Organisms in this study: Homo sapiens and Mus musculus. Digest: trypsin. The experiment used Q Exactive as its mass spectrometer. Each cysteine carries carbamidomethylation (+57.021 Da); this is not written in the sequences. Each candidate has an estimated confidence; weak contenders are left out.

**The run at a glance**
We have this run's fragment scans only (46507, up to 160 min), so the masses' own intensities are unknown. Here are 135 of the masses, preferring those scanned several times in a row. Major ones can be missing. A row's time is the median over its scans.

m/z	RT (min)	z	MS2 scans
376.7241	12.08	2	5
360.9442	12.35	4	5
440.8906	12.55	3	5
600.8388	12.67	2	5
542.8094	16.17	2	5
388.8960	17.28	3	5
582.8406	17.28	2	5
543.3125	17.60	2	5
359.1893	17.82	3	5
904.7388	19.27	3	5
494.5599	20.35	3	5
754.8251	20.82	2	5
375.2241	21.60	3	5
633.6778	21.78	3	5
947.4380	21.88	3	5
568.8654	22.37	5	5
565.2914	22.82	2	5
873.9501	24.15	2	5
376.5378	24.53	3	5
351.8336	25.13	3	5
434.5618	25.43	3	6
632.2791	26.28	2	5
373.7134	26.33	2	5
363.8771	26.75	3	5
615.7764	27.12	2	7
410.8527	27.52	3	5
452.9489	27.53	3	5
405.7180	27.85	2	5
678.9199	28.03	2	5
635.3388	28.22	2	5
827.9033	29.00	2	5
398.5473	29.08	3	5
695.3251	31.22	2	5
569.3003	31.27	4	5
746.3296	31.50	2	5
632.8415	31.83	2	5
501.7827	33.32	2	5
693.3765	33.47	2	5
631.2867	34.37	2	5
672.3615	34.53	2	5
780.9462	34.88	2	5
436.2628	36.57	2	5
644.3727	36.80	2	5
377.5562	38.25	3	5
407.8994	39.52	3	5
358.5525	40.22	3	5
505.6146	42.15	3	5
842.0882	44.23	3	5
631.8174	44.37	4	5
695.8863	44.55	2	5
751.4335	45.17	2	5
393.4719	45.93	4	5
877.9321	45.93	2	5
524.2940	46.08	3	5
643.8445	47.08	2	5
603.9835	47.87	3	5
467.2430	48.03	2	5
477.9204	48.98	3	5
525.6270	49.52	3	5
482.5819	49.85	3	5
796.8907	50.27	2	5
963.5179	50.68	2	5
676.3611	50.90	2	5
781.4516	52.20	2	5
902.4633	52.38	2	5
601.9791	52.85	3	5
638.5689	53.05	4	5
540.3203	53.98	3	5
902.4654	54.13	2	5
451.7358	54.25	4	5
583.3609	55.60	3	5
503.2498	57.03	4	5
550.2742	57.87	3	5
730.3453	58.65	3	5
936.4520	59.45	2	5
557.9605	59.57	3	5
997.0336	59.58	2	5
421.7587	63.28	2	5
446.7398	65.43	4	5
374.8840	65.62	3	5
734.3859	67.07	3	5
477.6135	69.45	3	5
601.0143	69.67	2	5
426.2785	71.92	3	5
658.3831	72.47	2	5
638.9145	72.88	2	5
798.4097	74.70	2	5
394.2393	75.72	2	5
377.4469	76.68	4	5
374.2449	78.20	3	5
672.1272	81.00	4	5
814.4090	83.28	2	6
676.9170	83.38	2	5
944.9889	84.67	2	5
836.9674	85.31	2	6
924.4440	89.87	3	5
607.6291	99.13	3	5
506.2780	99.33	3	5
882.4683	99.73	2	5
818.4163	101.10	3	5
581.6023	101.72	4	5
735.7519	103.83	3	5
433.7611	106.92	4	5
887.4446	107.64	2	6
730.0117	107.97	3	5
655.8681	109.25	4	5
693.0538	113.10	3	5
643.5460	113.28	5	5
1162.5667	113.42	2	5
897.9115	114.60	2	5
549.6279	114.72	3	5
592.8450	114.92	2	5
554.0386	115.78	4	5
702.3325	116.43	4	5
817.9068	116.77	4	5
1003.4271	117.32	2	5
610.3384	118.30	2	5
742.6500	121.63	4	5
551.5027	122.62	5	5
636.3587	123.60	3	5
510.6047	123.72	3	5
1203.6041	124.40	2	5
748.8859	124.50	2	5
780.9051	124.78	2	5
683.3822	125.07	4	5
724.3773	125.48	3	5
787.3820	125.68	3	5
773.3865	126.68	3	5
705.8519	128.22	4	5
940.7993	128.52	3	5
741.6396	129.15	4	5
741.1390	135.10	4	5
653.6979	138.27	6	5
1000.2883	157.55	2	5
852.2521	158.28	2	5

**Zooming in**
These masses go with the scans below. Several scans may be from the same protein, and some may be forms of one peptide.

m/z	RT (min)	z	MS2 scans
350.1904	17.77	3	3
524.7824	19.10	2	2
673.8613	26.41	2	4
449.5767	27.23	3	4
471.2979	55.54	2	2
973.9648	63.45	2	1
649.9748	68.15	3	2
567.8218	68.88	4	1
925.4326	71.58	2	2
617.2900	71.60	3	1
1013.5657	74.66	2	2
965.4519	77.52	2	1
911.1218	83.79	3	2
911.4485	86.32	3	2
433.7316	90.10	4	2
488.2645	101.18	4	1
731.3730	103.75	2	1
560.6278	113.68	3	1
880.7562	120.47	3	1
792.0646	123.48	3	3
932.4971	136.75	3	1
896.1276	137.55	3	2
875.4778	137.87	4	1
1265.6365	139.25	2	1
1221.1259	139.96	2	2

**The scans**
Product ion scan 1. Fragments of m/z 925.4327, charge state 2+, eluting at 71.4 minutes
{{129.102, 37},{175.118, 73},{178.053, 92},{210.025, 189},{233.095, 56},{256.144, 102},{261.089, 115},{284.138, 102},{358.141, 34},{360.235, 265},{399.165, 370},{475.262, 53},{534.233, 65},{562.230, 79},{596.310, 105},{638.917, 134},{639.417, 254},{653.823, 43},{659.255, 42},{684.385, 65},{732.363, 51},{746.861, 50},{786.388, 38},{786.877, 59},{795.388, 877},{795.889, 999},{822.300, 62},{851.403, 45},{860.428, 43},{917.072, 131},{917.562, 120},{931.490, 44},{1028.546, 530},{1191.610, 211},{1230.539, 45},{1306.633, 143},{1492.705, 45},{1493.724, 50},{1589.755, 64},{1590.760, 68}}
Interpreted peaks: 175.118 is y1 | 233.095 is a2 | 256.144 is internal PW-CO | 261.089 is b2 | 284.138 is internal PW | 358.141 is b3 | 360.235 is y3 | 399.165 is internal PWD | 475.262 is y4 | 562.230 is internal PWDY | 596.310 is y10++ | 653.823 is y11++ | 659.255 is b5 | 732.363 is y6 | 746.861 is y12++ | 786.388 is y13-H2O++ | 786.877 is y13-NH3++ | 795.388 is y13++ | 795.889 is y13++ isotope | 851.403 is y14-NH3++ | 931.490 is y8 | 1028.546 is y9 | 1191.610 is y10 | 1306.633 is y11 | 1492.705 is y12 | 1589.755 is y13 | 1590.760 is y13 isotope
Peptide call: MEPWDYPAKQEDKGR [0.99]
Protein: Small ribosomal subunit protein mS34 (MRPS34, P82930)

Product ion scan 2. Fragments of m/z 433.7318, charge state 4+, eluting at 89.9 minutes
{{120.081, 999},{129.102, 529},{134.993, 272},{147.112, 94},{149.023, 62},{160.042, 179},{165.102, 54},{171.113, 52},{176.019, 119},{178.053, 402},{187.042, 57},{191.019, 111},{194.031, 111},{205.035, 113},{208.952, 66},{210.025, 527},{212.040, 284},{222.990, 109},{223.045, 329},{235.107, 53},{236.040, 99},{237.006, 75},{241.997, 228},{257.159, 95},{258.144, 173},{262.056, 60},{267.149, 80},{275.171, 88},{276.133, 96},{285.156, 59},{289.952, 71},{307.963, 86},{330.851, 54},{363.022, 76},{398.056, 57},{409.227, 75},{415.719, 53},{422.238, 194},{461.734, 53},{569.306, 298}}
Interpreted peaks: 120.081 is imm(F) | 129.102 is y1-H2O | 147.112 is y1 | 257.159 is y2-H2O | 258.144 is y2-NH3 | 275.171 is y2 | 285.156 is y4++ | 415.719 is b9++ | 422.238 is y3 | 569.306 is y4
Peptide call: AAKGSATKDFSVFFQK [0.90]
Protein: Mitochondrial proton/calcium exchanger protein (LETM1, O95202)

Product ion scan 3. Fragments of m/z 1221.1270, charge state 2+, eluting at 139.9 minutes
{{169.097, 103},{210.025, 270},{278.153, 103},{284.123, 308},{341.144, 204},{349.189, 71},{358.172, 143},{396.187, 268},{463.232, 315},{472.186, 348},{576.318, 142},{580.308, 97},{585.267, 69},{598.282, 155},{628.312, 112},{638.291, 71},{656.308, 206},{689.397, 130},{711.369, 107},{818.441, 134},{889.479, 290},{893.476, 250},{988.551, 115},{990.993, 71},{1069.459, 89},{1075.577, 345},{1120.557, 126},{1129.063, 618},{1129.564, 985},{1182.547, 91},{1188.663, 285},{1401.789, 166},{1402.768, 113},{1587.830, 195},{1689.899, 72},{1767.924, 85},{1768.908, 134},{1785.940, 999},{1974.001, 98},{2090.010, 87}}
Interpreted peaks: 169.097 is internal AP | 278.153 is y2 | 284.123 is internal PAN[Deamidated] | 341.144 is internal PAN[Deamidated]G | 349.189 is y3 | 463.232 is y4 | 472.186 is internal PAN[Deamidated]GM | 576.318 is y5 | 598.282 is internal PTGENV | 628.312 is a7 | 638.291 is b7-H2O | 656.308 is b7 | 689.397 is y6 | 818.441 is y7 | 889.479 is y8 | 893.476 is y17++ | 988.551 is y9 | 1075.577 is y10 | 1120.557 is y22-NH3++ | 1129.063 is y22++ | 1129.564 is y22++ isotope | 1188.663 is y11 | 1401.789 is y13 | 1587.830 is y15 | 1767.924 is y17-H2O | 1768.908 is y17-NH3 | 1785.940 is y17 | 1974.001 is y19
Peptide call: LAPAN[Deamidated]GMPTGENVISVAELINAMK [0.95]
Protein: Mitochondrial proton/calcium exchanger protein (LETM1, O95202)

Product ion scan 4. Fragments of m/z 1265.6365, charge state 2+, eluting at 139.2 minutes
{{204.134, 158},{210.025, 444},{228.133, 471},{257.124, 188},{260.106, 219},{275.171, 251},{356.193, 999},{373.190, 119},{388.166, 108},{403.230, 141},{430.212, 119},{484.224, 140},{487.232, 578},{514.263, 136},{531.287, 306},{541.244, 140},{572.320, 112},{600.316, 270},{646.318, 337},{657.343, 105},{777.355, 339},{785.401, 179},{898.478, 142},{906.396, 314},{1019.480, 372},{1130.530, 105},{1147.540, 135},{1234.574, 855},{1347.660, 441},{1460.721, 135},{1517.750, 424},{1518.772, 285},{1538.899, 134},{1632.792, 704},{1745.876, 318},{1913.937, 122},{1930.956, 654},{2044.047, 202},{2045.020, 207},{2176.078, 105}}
Interpreted peaks: 204.134 is y2 | 228.133 is b2 | 257.124 is internal QQ | 260.106 is internal QM | 275.171 is y3 | 356.193 is b3 | 373.190 is internal QMI | 388.166 is internal QQM | 403.230 is y4 | 430.212 is internal QMIG | 487.232 is b4 | 514.263 is y5-NH3 | 531.287 is y5 | 572.320 is a5 | 600.316 is b5 | 646.318 is y6 | 657.343 is b6 | 777.355 is y7 | 785.401 is b7 | 898.478 is b8 | 906.396 is y8 | 1019.480 is y9 | 1147.540 is y10 | 1234.574 is y11 | 1347.660 is y12 | 1460.721 is y13 | 1517.750 is y14 | 1632.792 is y15 | 1745.876 is y16 | 1913.937 is y18-NH3 | 1930.956 is y18 | 2044.047 is y19
Peptide call: VQQMIGQIDGLISQLEMDQQAGK [0.99]
Protein: Mitochondrial proton/calcium exchanger protein (LETM1, O95202)

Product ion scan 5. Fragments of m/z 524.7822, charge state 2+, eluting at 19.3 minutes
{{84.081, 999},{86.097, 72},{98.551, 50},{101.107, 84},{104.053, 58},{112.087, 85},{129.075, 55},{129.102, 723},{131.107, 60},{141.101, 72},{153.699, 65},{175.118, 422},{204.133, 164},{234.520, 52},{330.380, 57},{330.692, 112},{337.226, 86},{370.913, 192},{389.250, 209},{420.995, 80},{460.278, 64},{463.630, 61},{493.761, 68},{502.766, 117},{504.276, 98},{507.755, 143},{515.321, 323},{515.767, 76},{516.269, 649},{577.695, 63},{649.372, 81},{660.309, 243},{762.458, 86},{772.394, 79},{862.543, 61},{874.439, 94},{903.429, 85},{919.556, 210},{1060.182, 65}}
Interpreted peaks: 84.081 is imm(K-NH3) | 86.097 is imm(L/I) | 101.107 is a1 | 104.053 is imm(M) | 112.087 is imm(R-NH3) | 175.118 is y1 | 330.692 is y5++ | 389.250 is y3 | 504.276 is y4 | 516.269 is precursor-NH3++ | 660.309 is b5 | 772.394 is y6-NH3 | 874.439 is b7 | 903.429 is y7-NH3
Peptide call: KMERDTIR [0.95]
Protein: Large ribosomal subunit protein mL40 (MRPL40, Q9NQ50)

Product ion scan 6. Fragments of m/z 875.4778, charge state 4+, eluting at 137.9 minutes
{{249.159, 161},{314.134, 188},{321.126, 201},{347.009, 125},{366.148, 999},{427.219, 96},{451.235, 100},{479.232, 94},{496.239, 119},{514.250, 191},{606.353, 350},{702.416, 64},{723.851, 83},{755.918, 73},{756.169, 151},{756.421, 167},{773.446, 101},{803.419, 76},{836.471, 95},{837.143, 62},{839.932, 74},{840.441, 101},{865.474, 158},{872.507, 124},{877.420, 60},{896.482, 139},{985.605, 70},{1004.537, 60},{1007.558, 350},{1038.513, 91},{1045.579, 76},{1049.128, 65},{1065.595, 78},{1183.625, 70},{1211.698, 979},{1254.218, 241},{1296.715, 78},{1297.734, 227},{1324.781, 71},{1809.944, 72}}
Interpreted peaks: 314.134 is internal PDT | 366.148 is b3 | 427.219 is internal LPDT | 451.235 is a4 | 479.232 is b4 | 514.250 is internal PDTLS | 606.353 is y11++ | 702.416 is y6 | 756.421 is y7-NH3 | 773.446 is y7 | 836.471 is y23+++ | 865.474 is y24+++ | 872.507 is y8 | 985.605 is y9 | 1007.558 is y28+++ | 1211.698 is y11 | 1254.218 is y23++ | 1297.734 is y24++ | 1324.781 is y12
Peptide call: AMYLPDTLSPADQLKSTLQTLPEIVAKEAQVK [0.90]
Protein: Mitochondrial proton/calcium exchanger protein (LETM1, O95202)

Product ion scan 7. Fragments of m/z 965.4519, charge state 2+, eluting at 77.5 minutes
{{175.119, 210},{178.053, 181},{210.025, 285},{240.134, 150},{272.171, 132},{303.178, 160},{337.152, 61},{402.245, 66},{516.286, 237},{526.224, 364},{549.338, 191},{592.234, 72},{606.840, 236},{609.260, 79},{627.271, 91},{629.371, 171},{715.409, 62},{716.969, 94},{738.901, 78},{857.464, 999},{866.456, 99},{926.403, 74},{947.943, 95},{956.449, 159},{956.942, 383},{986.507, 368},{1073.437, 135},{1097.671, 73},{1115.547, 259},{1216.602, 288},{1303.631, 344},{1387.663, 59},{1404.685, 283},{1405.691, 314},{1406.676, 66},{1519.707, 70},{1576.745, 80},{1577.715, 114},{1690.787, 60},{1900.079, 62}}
Interpreted peaks: 175.119 is y1 | 240.134 is b2 | 303.178 is y2 | 337.152 is b3-NH3 | 402.245 is y3 | 516.286 is y4 | 526.224 is b5 | 609.260 is b6-H2O | 627.271 is b6 | 629.371 is y5 | 857.464 is y7 | 956.449 is precursor-H2O++ | 956.942 is precursor-NH3++ | 986.507 is y8 | 1073.437 is b10 | 1115.547 is y9 | 1216.602 is y10 | 1303.631 is y11 | 1387.663 is y12-NH3 | 1404.685 is y12 | 1405.691 is y12 isotope | 1519.707 is y13
Peptide call: [Gln->pyro-Glu]-QKNGDTSTEEPMLNVQR [0.99]
Protein: Small ribosomal subunit protein mS34 (MRPS34, P82930)

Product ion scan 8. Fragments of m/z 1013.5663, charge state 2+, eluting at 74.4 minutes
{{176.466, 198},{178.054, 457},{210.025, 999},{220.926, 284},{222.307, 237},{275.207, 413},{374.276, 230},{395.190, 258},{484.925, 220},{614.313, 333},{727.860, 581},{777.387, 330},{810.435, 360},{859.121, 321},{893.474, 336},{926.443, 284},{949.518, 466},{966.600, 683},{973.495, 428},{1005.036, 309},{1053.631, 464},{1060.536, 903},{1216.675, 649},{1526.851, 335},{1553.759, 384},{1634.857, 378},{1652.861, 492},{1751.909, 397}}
Interpreted peaks: 275.207 is y2 | 374.276 is y3 | 395.190 is internal PPAE | 614.313 is b6 | 727.860 is b14++ | 777.387 is b15++ | 810.435 is b8 | 949.518 is y18++ | 966.600 is y9 | 973.495 is b9 | 1005.036 is precursor-NH3++ | 1053.631 is y10 | 1060.536 is b10 | 1216.675 is y11 | 1526.851 is y15 | 1553.759 is b15 | 1634.857 is b16-H2O | 1652.861 is b16 | 1751.909 is b17
Peptide call: KLEEGGPVYSPPAEVVVKK [0.99]
Protein: Mitochondrial proton/calcium exchanger protein (LETM1, O95202)

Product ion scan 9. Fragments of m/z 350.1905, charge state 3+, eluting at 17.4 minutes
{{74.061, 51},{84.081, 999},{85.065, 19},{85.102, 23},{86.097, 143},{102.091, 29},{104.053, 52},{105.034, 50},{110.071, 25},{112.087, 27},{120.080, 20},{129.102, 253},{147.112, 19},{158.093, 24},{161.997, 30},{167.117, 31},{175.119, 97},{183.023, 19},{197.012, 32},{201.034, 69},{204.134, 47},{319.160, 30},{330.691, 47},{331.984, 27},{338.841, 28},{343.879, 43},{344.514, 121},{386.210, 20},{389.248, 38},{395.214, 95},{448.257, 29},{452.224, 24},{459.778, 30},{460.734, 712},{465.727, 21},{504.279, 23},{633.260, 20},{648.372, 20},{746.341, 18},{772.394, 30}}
Same neutral mass as scan 5, in a different charge state, but 2 min earlier. The peaks in common include scan 5's y1, y3, y4 and y5++.
Interpreted peaks: 74.061 is imm(T) | 84.081 is imm(K-NH3) | 86.097 is imm(L/I) | 104.053 is imm(M) | 112.087 is imm(R-NH3) | 158.093 is y1-NH3 | 175.119 is y1 | 330.691 is y5++ | 344.514 is precursor-NH3+++ | 386.210 is y6-H2O++ | 389.248 is y3 | 395.214 is y6++ | 452.224 is y7-NH3++ | 460.734 is y7++ | 504.279 is y4 | 772.394 is y6-NH3
Peptide call: KMERDTIR [0.99]
Protein: Large ribosomal subunit protein mL40 (MRPL40, Q9NQ50)

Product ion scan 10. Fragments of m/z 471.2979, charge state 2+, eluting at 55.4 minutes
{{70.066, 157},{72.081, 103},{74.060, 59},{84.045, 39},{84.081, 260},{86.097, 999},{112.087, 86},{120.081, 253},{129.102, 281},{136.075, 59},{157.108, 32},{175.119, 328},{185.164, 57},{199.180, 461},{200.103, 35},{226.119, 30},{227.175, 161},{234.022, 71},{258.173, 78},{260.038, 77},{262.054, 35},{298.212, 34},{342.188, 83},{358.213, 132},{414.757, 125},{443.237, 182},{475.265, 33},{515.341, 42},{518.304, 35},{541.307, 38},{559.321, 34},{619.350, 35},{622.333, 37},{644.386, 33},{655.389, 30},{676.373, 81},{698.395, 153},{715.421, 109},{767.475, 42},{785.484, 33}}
Interpreted peaks: 84.045 is imm(E-H2O) | 86.097 is imm(L/I) | 112.087 is imm(R-NH3) | 157.108 is y1-H2O | 175.119 is y1 | 199.180 is a2 | 227.175 is b2 | 258.173 is y4++ | 298.212 is b3 | 358.213 is y6++ | 414.757 is y7++ | 515.341 is y4 | 644.386 is y5 | 698.395 is y6-NH3 | 715.421 is y6 | 767.475 is b7
Peptide call: LIAELARR [0.95]
Protein: Small ribosomal subunit protein mS34 (MRPS34, P82930) (or a close relative)
Likely co-fragmented peptide: KAQFFLGTTNKR, charge 3, m/z 470.93; its peaks: 475.265 is b4 | 518.304 is y4 | 619.350 is y5 | 622.333 is b5 | 676.373 is y6

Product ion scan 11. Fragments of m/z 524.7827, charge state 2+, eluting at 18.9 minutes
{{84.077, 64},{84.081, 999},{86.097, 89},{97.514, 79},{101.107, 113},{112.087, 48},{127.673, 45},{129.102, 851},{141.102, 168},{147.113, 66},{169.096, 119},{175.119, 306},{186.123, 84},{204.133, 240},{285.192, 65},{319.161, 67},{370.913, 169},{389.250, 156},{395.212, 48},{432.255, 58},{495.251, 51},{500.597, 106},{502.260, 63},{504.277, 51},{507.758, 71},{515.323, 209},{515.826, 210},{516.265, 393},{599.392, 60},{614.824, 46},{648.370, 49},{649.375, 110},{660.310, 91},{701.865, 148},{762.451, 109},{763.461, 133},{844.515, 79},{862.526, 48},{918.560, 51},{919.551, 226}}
Same precursor as scan 5 and at about the same time. Shared peaks include scan 5's b5, y1, y3 and y4.
Interpreted peaks: 84.081 is imm(K-NH3) | 86.097 is imm(L/I) | 101.107 is a1 | 112.087 is imm(R-NH3) | 175.119 is y1 | 389.250 is y3 | 395.212 is y6++ | 504.277 is y4 | 516.265 is precursor-NH3++ | 660.310 is b5
Peptide call: KMERDTIR [0.95]
Protein: Large ribosomal subunit protein mL40 (MRPL40, Q9NQ50)

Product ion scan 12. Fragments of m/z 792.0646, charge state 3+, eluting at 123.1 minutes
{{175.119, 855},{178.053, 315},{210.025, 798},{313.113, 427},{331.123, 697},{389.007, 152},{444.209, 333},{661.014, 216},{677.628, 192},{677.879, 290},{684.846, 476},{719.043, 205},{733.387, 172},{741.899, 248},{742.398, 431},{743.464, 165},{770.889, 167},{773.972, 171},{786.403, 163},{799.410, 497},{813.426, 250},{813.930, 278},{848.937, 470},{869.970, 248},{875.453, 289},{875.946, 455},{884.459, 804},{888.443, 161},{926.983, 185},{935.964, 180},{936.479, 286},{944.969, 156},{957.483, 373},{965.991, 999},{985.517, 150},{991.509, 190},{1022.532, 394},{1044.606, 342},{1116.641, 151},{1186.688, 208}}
Interpreted peaks: 175.119 is y1 | 313.113 is b3-H2O | 331.123 is b3 | 444.209 is b4 | 733.387 is y12-NH3++ | 741.899 is y12++ | 742.398 is y12++ isotope | 799.410 is y13++ | 848.937 is y14++ | 875.453 is y15-H2O++ | 875.946 is y15-NH3++ | 884.459 is y15++ | 957.483 is y16-NH3++ | 965.991 is y16++ | 1022.532 is y17++
Peptide call: DSQLYAVDYETLTRPFSGRR [0.90]
Protein: Small ribosomal subunit protein mS34 (MRPS34, P82930)

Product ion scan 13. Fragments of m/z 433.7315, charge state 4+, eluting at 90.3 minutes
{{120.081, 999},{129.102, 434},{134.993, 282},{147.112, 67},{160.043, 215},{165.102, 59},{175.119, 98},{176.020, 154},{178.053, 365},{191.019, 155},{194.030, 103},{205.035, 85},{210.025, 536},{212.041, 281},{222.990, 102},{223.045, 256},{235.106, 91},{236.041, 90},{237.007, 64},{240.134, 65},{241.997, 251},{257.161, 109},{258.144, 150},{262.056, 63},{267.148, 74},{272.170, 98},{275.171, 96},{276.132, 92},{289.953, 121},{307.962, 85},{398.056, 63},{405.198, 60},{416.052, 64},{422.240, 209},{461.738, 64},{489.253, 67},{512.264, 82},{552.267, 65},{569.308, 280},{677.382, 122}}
Same precursor as scan 2 and at about the same time. Recurring here: that scan's y1, y2, y3 and y4.
Interpreted peaks: 120.081 is imm(F) | 129.102 is y1-H2O | 147.112 is y1 | 257.161 is y2-H2O | 258.144 is y2-NH3 | 275.171 is y2 | 422.240 is y3 | 489.253 is b10++ | 569.308 is y4
Peptide call: AAKGSATKDFSVFFQK [0.90]
Protein: Mitochondrial proton/calcium exchanger protein (LETM1, O95202)

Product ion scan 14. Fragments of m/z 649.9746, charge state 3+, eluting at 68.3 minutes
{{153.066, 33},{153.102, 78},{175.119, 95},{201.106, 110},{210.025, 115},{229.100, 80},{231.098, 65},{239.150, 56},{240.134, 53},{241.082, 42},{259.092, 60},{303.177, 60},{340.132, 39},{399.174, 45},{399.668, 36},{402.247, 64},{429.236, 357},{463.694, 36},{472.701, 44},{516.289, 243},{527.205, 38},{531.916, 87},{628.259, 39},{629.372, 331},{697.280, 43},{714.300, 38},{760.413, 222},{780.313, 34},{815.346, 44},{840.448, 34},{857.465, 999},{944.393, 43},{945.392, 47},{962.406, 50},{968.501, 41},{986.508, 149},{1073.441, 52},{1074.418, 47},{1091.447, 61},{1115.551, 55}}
Relative to scan 7, the neutral mass is about 18.01 Da heavier. Shared peaks include scan 7's y1, y2, y3, y4, y5, y7, y8 and y9. Shifted by that mass: that scan's b10 to 1091.447.
Interpreted peaks: 175.119 is y1 | 201.106 is internal PM-CO | 229.100 is internal PM | 231.098 is internal TE | 239.150 is b2-H2O | 240.134 is b2-NH3 | 241.082 is internal EE-H2O | 259.092 is internal EE | 303.177 is y2 | 402.247 is y3 | 429.236 is y7++ | 472.701 is b9-H2O++ | 516.289 is y4 | 527.205 is b5-NH3 | 628.259 is b6-NH3 | 629.372 is y5 | 714.300 is b7-H2O | 760.413 is y6 | 815.346 is b8-H2O | 857.465 is y7 | 944.393 is b9-H2O | 945.392 is b9-H2O isotope | 962.406 is b9 | 968.501 is y8-H2O | 986.508 is y8 | 1073.441 is b10-H2O | 1074.418 is b10-NH3 | 1091.447 is b10 | 1115.551 is y9
Peptide call: QKN[Deamidated]GDTSTEEPMLNVQR [0.95]
Protein: Small ribosomal subunit protein mS34 (MRPS34, P82930)

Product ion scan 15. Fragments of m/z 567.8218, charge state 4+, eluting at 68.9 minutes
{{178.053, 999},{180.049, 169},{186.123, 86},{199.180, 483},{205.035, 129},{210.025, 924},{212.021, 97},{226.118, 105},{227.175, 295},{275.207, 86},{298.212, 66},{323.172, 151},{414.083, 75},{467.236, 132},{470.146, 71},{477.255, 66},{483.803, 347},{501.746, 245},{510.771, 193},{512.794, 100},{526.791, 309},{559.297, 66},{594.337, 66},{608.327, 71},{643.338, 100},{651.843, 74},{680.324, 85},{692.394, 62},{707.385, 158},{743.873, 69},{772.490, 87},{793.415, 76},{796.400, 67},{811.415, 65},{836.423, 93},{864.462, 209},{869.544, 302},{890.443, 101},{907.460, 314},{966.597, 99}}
Interpreted peaks: 186.123 is b3++ | 226.118 is b2-NH3 | 275.207 is y2 | 298.212 is internal VVV | 477.255 is b9++ | 483.803 is y9++ | 526.791 is b10++ | 608.327 is b11++ | 651.843 is b12++ | 772.490 is y7 | 869.544 is y8 | 966.597 is y9
Peptide call: NKKLEEGGPVYSPPAEVVVKK [0.90]
Protein: Mitochondrial proton/calcium exchanger protein (LETM1, O95202)

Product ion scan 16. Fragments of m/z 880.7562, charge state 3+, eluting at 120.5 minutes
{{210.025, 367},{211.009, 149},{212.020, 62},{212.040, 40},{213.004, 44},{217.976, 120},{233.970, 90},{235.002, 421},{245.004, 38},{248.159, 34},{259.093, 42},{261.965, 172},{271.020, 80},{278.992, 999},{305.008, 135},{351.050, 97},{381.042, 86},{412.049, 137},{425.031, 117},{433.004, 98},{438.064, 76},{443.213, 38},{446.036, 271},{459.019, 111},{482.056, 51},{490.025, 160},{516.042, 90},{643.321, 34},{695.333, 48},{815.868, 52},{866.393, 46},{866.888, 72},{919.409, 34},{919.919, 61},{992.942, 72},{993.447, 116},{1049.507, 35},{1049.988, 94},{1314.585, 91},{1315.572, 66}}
Interpreted peaks: 248.159 is y2 | 695.333 is y6 | 919.409 is y18++ | 992.942 is y19++ | 993.447 is y19++ isotope | 1314.585 is y13
Peptide call: VAEELIFGTDHITTGASSDFDNATK with an M+1 precursor [0.80]; alternatively none of these [0.20]
Protein: ATP-dependent zinc metalloprotease YME1L1 (YME1L1, Q96TA2), if the peptide is right

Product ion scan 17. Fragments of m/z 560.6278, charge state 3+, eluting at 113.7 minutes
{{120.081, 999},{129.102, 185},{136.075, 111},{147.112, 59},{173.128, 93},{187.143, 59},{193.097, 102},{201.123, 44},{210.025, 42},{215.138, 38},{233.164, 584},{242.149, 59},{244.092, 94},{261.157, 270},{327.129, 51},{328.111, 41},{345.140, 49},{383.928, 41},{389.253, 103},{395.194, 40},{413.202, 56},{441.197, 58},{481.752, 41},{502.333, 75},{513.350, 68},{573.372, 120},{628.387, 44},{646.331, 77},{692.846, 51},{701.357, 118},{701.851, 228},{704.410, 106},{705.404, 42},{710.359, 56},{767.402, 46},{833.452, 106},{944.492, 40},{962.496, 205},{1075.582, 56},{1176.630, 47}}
Interpreted peaks: 120.081 is imm(F) | 129.102 is y1-H2O | 147.112 is y1 | 187.143 is internal TI-CO | 215.138 is internal TI | 233.164 is a2 | 242.149 is internal LQ | 244.092 is internal QD | 261.157 is b2 | 327.129 is internal QDT-H2O | 345.140 is internal QDT | 389.253 is y3 | 481.752 is y8++ | 502.333 is y4 | 573.372 is y5 | 646.331 is y11++ | 701.357 is b6-NH3 | 701.851 is b12-NH3++ | 704.410 is y6 | 710.359 is b12++ | 833.452 is y7 | 944.492 is y8-H2O | 962.496 is y8 | 1075.582 is y9 | 1176.630 is y10
Peptide call: FLQDTIEEMALKNK [0.99]
Protein: Mitochondrial proton/calcium exchanger protein (LETM1, O95202)

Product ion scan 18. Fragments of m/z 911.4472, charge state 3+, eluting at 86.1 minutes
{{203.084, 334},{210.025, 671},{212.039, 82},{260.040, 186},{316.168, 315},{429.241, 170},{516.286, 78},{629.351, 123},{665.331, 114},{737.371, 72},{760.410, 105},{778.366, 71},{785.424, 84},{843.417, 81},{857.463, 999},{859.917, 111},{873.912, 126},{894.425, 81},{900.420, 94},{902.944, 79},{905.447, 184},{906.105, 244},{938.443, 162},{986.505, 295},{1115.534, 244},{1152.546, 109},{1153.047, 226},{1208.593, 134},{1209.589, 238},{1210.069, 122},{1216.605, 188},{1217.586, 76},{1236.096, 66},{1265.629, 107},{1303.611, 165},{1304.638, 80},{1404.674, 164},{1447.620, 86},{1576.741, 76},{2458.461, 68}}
Relative to scan 14, this peptide measures about 784.42 Da heavier. The peaks in common include that scan's y4, y6, y7, y7++, y8 and y9.
Interpreted peaks: 203.084 is b2 | 316.168 is b3 | 429.241 is y7++ | 516.286 is y4 | 760.410 is y6 | 785.424 is b7 | 857.463 is y7 | 873.912 is b16++ | 905.447 is precursor-H2O+++ | 938.443 is b17++ | 986.505 is y8 | 1115.534 is y9 | 1152.546 is y20++ | 1153.047 is y20++ isotope | 1216.605 is y10 | 1265.629 is y22++ | 1303.611 is y11 | 1404.674 is y12 | 1576.741 is y14
Peptide call: AMIIAERQKN[Deamidated]GDTSTEEPMLNVQR [0.95]
Protein: Small ribosomal subunit protein mS34 (MRPS34, P82930)

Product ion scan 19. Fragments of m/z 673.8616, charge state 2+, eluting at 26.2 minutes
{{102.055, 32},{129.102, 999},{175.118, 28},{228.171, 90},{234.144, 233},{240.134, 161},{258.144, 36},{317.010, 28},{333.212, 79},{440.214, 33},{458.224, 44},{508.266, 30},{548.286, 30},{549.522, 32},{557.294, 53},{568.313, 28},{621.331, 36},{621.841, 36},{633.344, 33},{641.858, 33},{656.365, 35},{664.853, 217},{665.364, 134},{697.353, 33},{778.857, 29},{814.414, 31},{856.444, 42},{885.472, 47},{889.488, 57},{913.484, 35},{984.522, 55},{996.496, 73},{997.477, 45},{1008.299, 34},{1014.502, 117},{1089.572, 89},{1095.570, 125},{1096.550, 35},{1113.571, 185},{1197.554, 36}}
Interpreted peaks: 102.055 is a1 | 228.171 is internal VK | 234.144 is y2 | 240.134 is b2-H2O | 258.144 is b2 | 333.212 is y3 | 440.214 is b4-H2O | 458.224 is b4 | 548.286 is b10-H2O++ | 557.294 is b10++ | 568.313 is b5-H2O | 621.331 is b11++ | 664.853 is precursor-H2O++ | 697.353 is b6-H2O | 885.472 is b8 | 889.488 is y8 | 996.496 is b9-H2O | 997.477 is b9-NH3 | 1014.502 is b9 | 1089.572 is y10 | 1095.570 is b10-H2O | 1096.550 is b10-NH3 | 1113.571 is b10
Peptide call: EKAEKEVAEVKS [0.99]
Protein: Mitochondrial proton/calcium exchanger protein (LETM1, O95202)

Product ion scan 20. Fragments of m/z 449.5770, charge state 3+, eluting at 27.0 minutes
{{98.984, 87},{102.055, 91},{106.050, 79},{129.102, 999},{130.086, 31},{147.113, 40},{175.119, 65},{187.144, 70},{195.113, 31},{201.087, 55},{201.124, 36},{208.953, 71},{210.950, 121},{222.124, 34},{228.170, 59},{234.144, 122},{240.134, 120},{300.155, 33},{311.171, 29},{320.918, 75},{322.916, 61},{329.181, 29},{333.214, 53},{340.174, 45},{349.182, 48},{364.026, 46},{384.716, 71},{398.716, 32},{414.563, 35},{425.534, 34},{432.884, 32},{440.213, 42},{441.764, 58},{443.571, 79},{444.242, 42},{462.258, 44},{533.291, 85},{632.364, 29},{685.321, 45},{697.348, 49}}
Interpreted peaks: 102.055 is a1 | 106.050 is y1 | 234.144 is y2 | 240.134 is b2-H2O | 300.155 is internal EVA | 311.171 is b3-H2O | 329.181 is b3 | 333.214 is y3 | 349.182 is b6-H2O++ | 398.716 is b7-H2O++ | 440.213 is b4-H2O | 443.571 is precursor-H2O+++ | 444.242 is y4-H2O | 462.258 is y4 | 533.291 is y5 | 632.364 is y6 | 697.348 is b6-H2O
Peptide call: EKAEKEVAEVKS [0.99]
Protein: Mitochondrial proton/calcium exchanger protein (LETM1, O95202)

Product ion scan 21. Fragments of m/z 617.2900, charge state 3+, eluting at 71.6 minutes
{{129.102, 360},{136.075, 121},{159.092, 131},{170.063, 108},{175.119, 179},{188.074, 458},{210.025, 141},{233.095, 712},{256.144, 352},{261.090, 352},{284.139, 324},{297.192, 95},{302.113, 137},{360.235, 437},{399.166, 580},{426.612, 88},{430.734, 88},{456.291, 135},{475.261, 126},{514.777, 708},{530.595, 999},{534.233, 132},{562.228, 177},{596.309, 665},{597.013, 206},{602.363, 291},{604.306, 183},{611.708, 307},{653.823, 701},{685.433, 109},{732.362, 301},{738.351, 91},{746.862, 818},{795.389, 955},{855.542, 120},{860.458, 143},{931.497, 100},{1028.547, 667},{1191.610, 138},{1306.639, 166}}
Same neutral mass as scan 1, at another charge and at about the same time. The peaks in common include scan 1's y8, y9, y10, y10++, y11, y11++, y12++ and y13++.
Interpreted peaks: 136.075 is imm(Y) | 159.092 is imm(W) | 175.119 is y1 | 233.095 is a2 | 256.144 is internal PW-CO | 261.090 is b2 | 284.139 is internal PW | 297.192 is internal PAK | 302.113 is internal WD | 360.235 is y3 | 399.166 is internal PWD | 430.734 is y7++ | 475.261 is y4 | 514.777 is y9++ | 530.595 is y13+++ | 562.228 is internal PWDY | 596.309 is y10++ | 604.306 is y5 | 653.823 is y11++ | 732.362 is y6 | 738.351 is y12-NH3++ | 746.862 is y12++ | 795.389 is y13++ | 860.458 is y7 | 931.497 is y8 | 1028.547 is y9 | 1191.610 is y10 | 1306.639 is y11
Peptide call: MEPWDYPAKQEDKGR [0.99]
Protein: Small ribosomal subunit protein mS34 (MRPS34, P82930)

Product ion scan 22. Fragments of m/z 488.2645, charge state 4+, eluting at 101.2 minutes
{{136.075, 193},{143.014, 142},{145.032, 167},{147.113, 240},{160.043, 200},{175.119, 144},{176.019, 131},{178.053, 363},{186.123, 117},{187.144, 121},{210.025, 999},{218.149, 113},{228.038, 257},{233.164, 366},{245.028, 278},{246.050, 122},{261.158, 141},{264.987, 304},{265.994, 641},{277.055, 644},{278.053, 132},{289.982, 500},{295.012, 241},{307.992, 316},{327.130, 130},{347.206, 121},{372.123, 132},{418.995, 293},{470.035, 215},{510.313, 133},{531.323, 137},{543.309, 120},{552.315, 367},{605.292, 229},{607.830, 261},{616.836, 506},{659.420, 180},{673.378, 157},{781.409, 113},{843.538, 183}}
Against scan 17, this peptide measures about 270.17 Da heavier. The peaks in common include that scan's b2 and y1. Shifted by that mass, divided by the ion's charge: that scan's y3 to 659.420 (y6 here), y5 to 843.538 (y8 here), y8++ to 616.836 (y11++ here), y11++ to 781.409 (y14++ here).
Interpreted peaks: 147.113 is y1 | 218.149 is y2 | 233.164 is a2 | 261.158 is b2 | 531.323 is y5 | 543.309 is y10-H2O++ | 552.315 is y10++ | 605.292 is b5 | 607.830 is y11-H2O++ | 616.836 is y11++ | 659.420 is y6 | 673.378 is y12++ | 781.409 is y14++ | 843.538 is y8
Peptide call: FLQDTIEEMALKNKAAK [0.99]
Protein: Mitochondrial proton/calcium exchanger protein (LETM1, O95202)

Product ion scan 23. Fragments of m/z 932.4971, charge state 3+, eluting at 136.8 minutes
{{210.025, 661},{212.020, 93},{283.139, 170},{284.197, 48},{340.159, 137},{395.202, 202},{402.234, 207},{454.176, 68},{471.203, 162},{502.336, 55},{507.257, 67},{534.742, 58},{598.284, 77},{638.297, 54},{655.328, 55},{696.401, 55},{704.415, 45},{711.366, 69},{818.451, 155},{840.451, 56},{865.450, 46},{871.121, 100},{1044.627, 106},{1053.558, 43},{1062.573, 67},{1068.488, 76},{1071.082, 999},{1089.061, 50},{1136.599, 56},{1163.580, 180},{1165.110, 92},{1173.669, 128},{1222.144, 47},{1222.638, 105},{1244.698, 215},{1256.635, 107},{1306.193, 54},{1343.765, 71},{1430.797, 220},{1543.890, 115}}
Interpreted peaks: 283.139 is internal PAN | 340.159 is internal PANG | 471.203 is internal PANGM | 502.336 is y4 | 507.257 is b6-NH3 | 598.284 is internal PTGENV | 638.297 is b7-NH3 | 655.328 is b7 | 704.415 is y6 | 818.451 is y7 | 871.121 is y25+++ | 1044.627 is y9 | 1062.573 is y20-NH3++ | 1071.082 is y20++ | 1136.599 is y21++ | 1165.110 is y22++ | 1173.669 is y10 | 1222.144 is y23++ | 1222.638 is y23++ isotope | 1244.698 is y11 | 1306.193 is y25++ | 1343.765 is y12 | 1430.797 is y13 | 1543.890 is y14
Peptide call: LAPANGMPTGENVISVAELINAMKQVK [0.99]
Protein: Mitochondrial proton/calcium exchanger protein (LETM1, O95202)

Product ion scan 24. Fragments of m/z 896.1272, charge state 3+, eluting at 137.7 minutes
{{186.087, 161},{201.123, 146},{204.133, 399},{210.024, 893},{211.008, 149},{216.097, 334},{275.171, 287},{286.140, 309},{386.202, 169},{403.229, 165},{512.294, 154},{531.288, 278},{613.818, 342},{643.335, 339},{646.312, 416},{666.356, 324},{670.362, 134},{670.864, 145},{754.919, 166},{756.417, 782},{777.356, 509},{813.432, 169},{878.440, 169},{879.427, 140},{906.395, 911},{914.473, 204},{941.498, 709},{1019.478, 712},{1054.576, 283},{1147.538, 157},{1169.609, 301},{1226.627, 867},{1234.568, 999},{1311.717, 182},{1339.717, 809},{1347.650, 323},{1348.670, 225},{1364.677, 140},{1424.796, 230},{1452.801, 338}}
Relative to scan 4, this peptide measures about 156.10 Da heavier. Recurring here: that scan's y5, y6, y7, y8, y9, y10, y11 and y12. Moved by the same mass: that scan's b3 to 512.294 (b4 here), b4 to 643.335 (b5 here), b5 to 756.417 (b6 here), b6 to 813.432 (b7 here), b7 to 941.498 (b8 here).
Interpreted peaks: 186.087 is internal GQ | 201.123 is internal IS | 204.133 is y2 | 216.097 is internal SQ | 275.171 is y3 | 286.140 is internal IDG | 386.202 is y4-NH3 | 403.229 is y4 | 512.294 is b4 | 531.288 is y5 | 613.818 is b11++ | 643.335 is b5 | 646.312 is y6 | 670.362 is b12++ | 670.864 is b12++ isotope | 756.417 is b6 | 777.356 is y7 | 813.432 is b7 | 906.395 is y8 | 941.498 is b8 | 1019.478 is y9 | 1054.576 is b9 | 1147.538 is y10 | 1169.609 is b10 | 1226.627 is b11 | 1234.568 is y11 | 1311.717 is a12 | 1339.717 is b12 | 1347.650 is y12 | 1424.796 is a13 | 1452.801 is b13
Peptide call: RVQQMIGQIDGLISQLEMDQQAGK [0.99]
Protein: Mitochondrial proton/calcium exchanger protein (LETM1, O95202)

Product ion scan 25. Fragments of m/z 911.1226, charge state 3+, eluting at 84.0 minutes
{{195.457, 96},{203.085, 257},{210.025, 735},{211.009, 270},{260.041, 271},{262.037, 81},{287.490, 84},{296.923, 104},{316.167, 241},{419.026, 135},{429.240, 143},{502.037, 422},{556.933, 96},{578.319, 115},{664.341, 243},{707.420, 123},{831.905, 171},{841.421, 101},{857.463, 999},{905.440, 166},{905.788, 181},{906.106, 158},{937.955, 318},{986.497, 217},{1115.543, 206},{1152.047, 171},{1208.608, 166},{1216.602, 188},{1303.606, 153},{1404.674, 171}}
Relative to scan 18, this peptide measures about 0.97 Da lighter. Shared peaks include scan 18's b3, y7, y7++, y8, y9, y10, y11 and y12. Moved by the same mass, divided by the ion's charge: that scan's b17++ to 937.955, y20++ to 1152.047.
Interpreted peaks: 203.085 is b2 | 316.167 is b3 | 429.240 is y7++ | 578.319 is b10++ | 664.341 is b12++ | 857.463 is y7 | 905.440 is precursor-NH3+++ | 937.955 is b17++ | 986.497 is y8 | 1115.543 is y9 | 1152.047 is y20++ | 1208.608 is y21++ | 1216.602 is y10 | 1303.606 is y11 | 1404.674 is y12
Peptide call: AMIIAERQKNGDTSTEEPMLNVQR [0.90]
Protein: Small ribosomal subunit protein mS34 (MRPS34, P82930)

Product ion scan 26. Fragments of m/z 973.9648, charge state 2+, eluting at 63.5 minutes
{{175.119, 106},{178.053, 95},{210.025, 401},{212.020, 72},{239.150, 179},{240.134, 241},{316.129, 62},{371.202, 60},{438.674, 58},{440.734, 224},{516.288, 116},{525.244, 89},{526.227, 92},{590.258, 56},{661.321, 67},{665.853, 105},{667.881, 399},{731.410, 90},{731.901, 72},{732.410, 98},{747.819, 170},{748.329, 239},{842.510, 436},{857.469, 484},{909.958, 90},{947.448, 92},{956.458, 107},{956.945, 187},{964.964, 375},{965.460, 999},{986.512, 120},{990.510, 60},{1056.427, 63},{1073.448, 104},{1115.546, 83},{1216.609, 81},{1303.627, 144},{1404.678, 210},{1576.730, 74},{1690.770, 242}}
Compared with scan 14, this peptide measures about 0.99 Da lighter. Shared peaks include that scan's y1, y4, y7, y8 and y9.
Interpreted peaks: 175.119 is y1 | 239.150 is b2-H2O | 240.134 is b2-NH3 | 371.202 is b3 | 516.288 is y4 | 525.244 is b5-H2O | 526.227 is b5-NH3 | 857.469 is y7 | 964.964 is precursor-H2O++ | 965.460 is precursor-NH3++ | 986.512 is y8 | 1073.448 is b10-NH3 | 1115.546 is y9 | 1216.609 is y10 | 1303.627 is y11 | 1404.678 is y12 | 1576.730 is y14 | 1690.770 is y15
Peptide call: QKNGDTSTEEPMLNVQR [0.99]
Protein: Small ribosomal subunit protein mS34 (MRPS34, P82930)

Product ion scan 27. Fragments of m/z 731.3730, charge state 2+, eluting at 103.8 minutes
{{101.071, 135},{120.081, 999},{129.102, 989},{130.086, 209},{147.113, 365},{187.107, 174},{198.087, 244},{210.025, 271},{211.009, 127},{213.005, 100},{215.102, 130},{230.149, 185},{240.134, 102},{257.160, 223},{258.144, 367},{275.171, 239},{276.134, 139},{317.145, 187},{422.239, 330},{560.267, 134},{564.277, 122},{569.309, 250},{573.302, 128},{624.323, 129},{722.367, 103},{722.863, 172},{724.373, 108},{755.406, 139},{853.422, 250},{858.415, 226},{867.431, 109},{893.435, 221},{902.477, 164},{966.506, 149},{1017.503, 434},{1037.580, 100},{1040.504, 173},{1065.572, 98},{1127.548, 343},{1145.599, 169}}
Compared with scan 13, this peptide measures about 270.17 Da lighter. The peaks in common include scan 13's y1, y2, y3 and y4.
Interpreted peaks: 101.071 is imm(Q) | 120.081 is imm(F) | 129.102 is y1-H2O | 130.086 is y1-NH3 | 147.113 is y1 | 187.107 is internal SV | 198.087 is b3-H2O | 230.149 is internal TK | 257.160 is y2-H2O | 258.144 is y2-NH3 | 275.171 is y2 | 276.134 is internal FQ | 317.145 is b4 | 422.239 is y3 | 560.267 is b6 | 569.309 is y4 | 573.302 is y9++ | 722.367 is precursor-H2O++ | 722.863 is precursor-NH3++ | 755.406 is y6 | 893.435 is b9 | 902.477 is y7 | 1017.503 is y8 | 1040.504 is b10 | 1145.599 is y9
Peptide call: GSATKDFSVFFQK [0.99]
Protein: Mitochondrial proton/calcium exchanger protein (LETM1, O95202)

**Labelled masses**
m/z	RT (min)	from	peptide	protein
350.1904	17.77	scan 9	KMERDTIR	MRPL40
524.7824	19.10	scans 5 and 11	KMERDTIR	MRPL40
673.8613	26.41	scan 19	EKAEKEVAEVKS	LETM1
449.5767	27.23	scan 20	EKAEKEVAEVKS	LETM1
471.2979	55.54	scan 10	LIAELARR	MRPS34 (or a close relative)
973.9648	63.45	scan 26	QKNGDTSTEEPMLNVQR	MRPS34
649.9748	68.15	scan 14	QKN[Deamidated]GDTSTEEPMLNVQR	MRPS34
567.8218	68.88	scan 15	NKKLEEGGPVYSPPAEVVVKK	LETM1
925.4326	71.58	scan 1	MEPWDYPAKQEDKGR	MRPS34
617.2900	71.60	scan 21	MEPWDYPAKQEDKGR	MRPS34
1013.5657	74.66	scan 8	KLEEGGPVYSPPAEVVVKK	LETM1
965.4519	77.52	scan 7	[Gln->pyro-Glu]-QKNGDTSTEEPMLNVQR	MRPS34
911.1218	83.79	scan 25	AMIIAERQKNGDTSTEEPMLNVQR	MRPS34
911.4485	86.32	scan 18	AMIIAERQKN[Deamidated]GDTSTEEPMLNVQR	MRPS34
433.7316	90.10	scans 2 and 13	AAKGSATKDFSVFFQK	LETM1
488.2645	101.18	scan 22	FLQDTIEEMALKNKAAK	LETM1
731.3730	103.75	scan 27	GSATKDFSVFFQK	LETM1
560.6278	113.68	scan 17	FLQDTIEEMALKNK	LETM1
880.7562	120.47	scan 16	VAEELIFGTDHITTGASSDFDNATK with an M+1 precursor (uncertain)	YME1L1, if the peptide is right
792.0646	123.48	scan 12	DSQLYAVDYETLTRPFSGRR	MRPS34
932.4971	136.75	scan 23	LAPANGMPTGENVISVAELINAMKQVK	LETM1
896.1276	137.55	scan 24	RVQQMIGQIDGLISQLEMDQQAGK	LETM1
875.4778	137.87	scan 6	AMYLPDTLSPADQLKSTLQTLPEIVAKEAQVK	LETM1
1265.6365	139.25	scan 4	VQQMIGQIDGLISQLEMDQQAGK	LETM1
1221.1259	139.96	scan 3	LAPAN[Deamidated]GMPTGENVISVAELINAMK	LETM1

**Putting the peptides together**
- Scans 1, 7, 10, 12, 14, 18, 21, 25 and 26: 5 peptides of Small ribosomal subunit protein mS34 (MRPS34, P82930). These scans cover residues 10-17, 30-49, 172-195 and 198-212 of its 218 residues. 1 of the peptides could also come from a close relative.
- Scans 2, 3, 4, 6, 8, 13, 15, 17, 19, 20, 22, 23, 24 and 27: 12 peptides of Mitochondrial proton/calcium exchanger protein (LETM1, O95202). These scans cover residues 131-151, 263-292, 420-451, 611-661 and 728-739 of its 739 residues.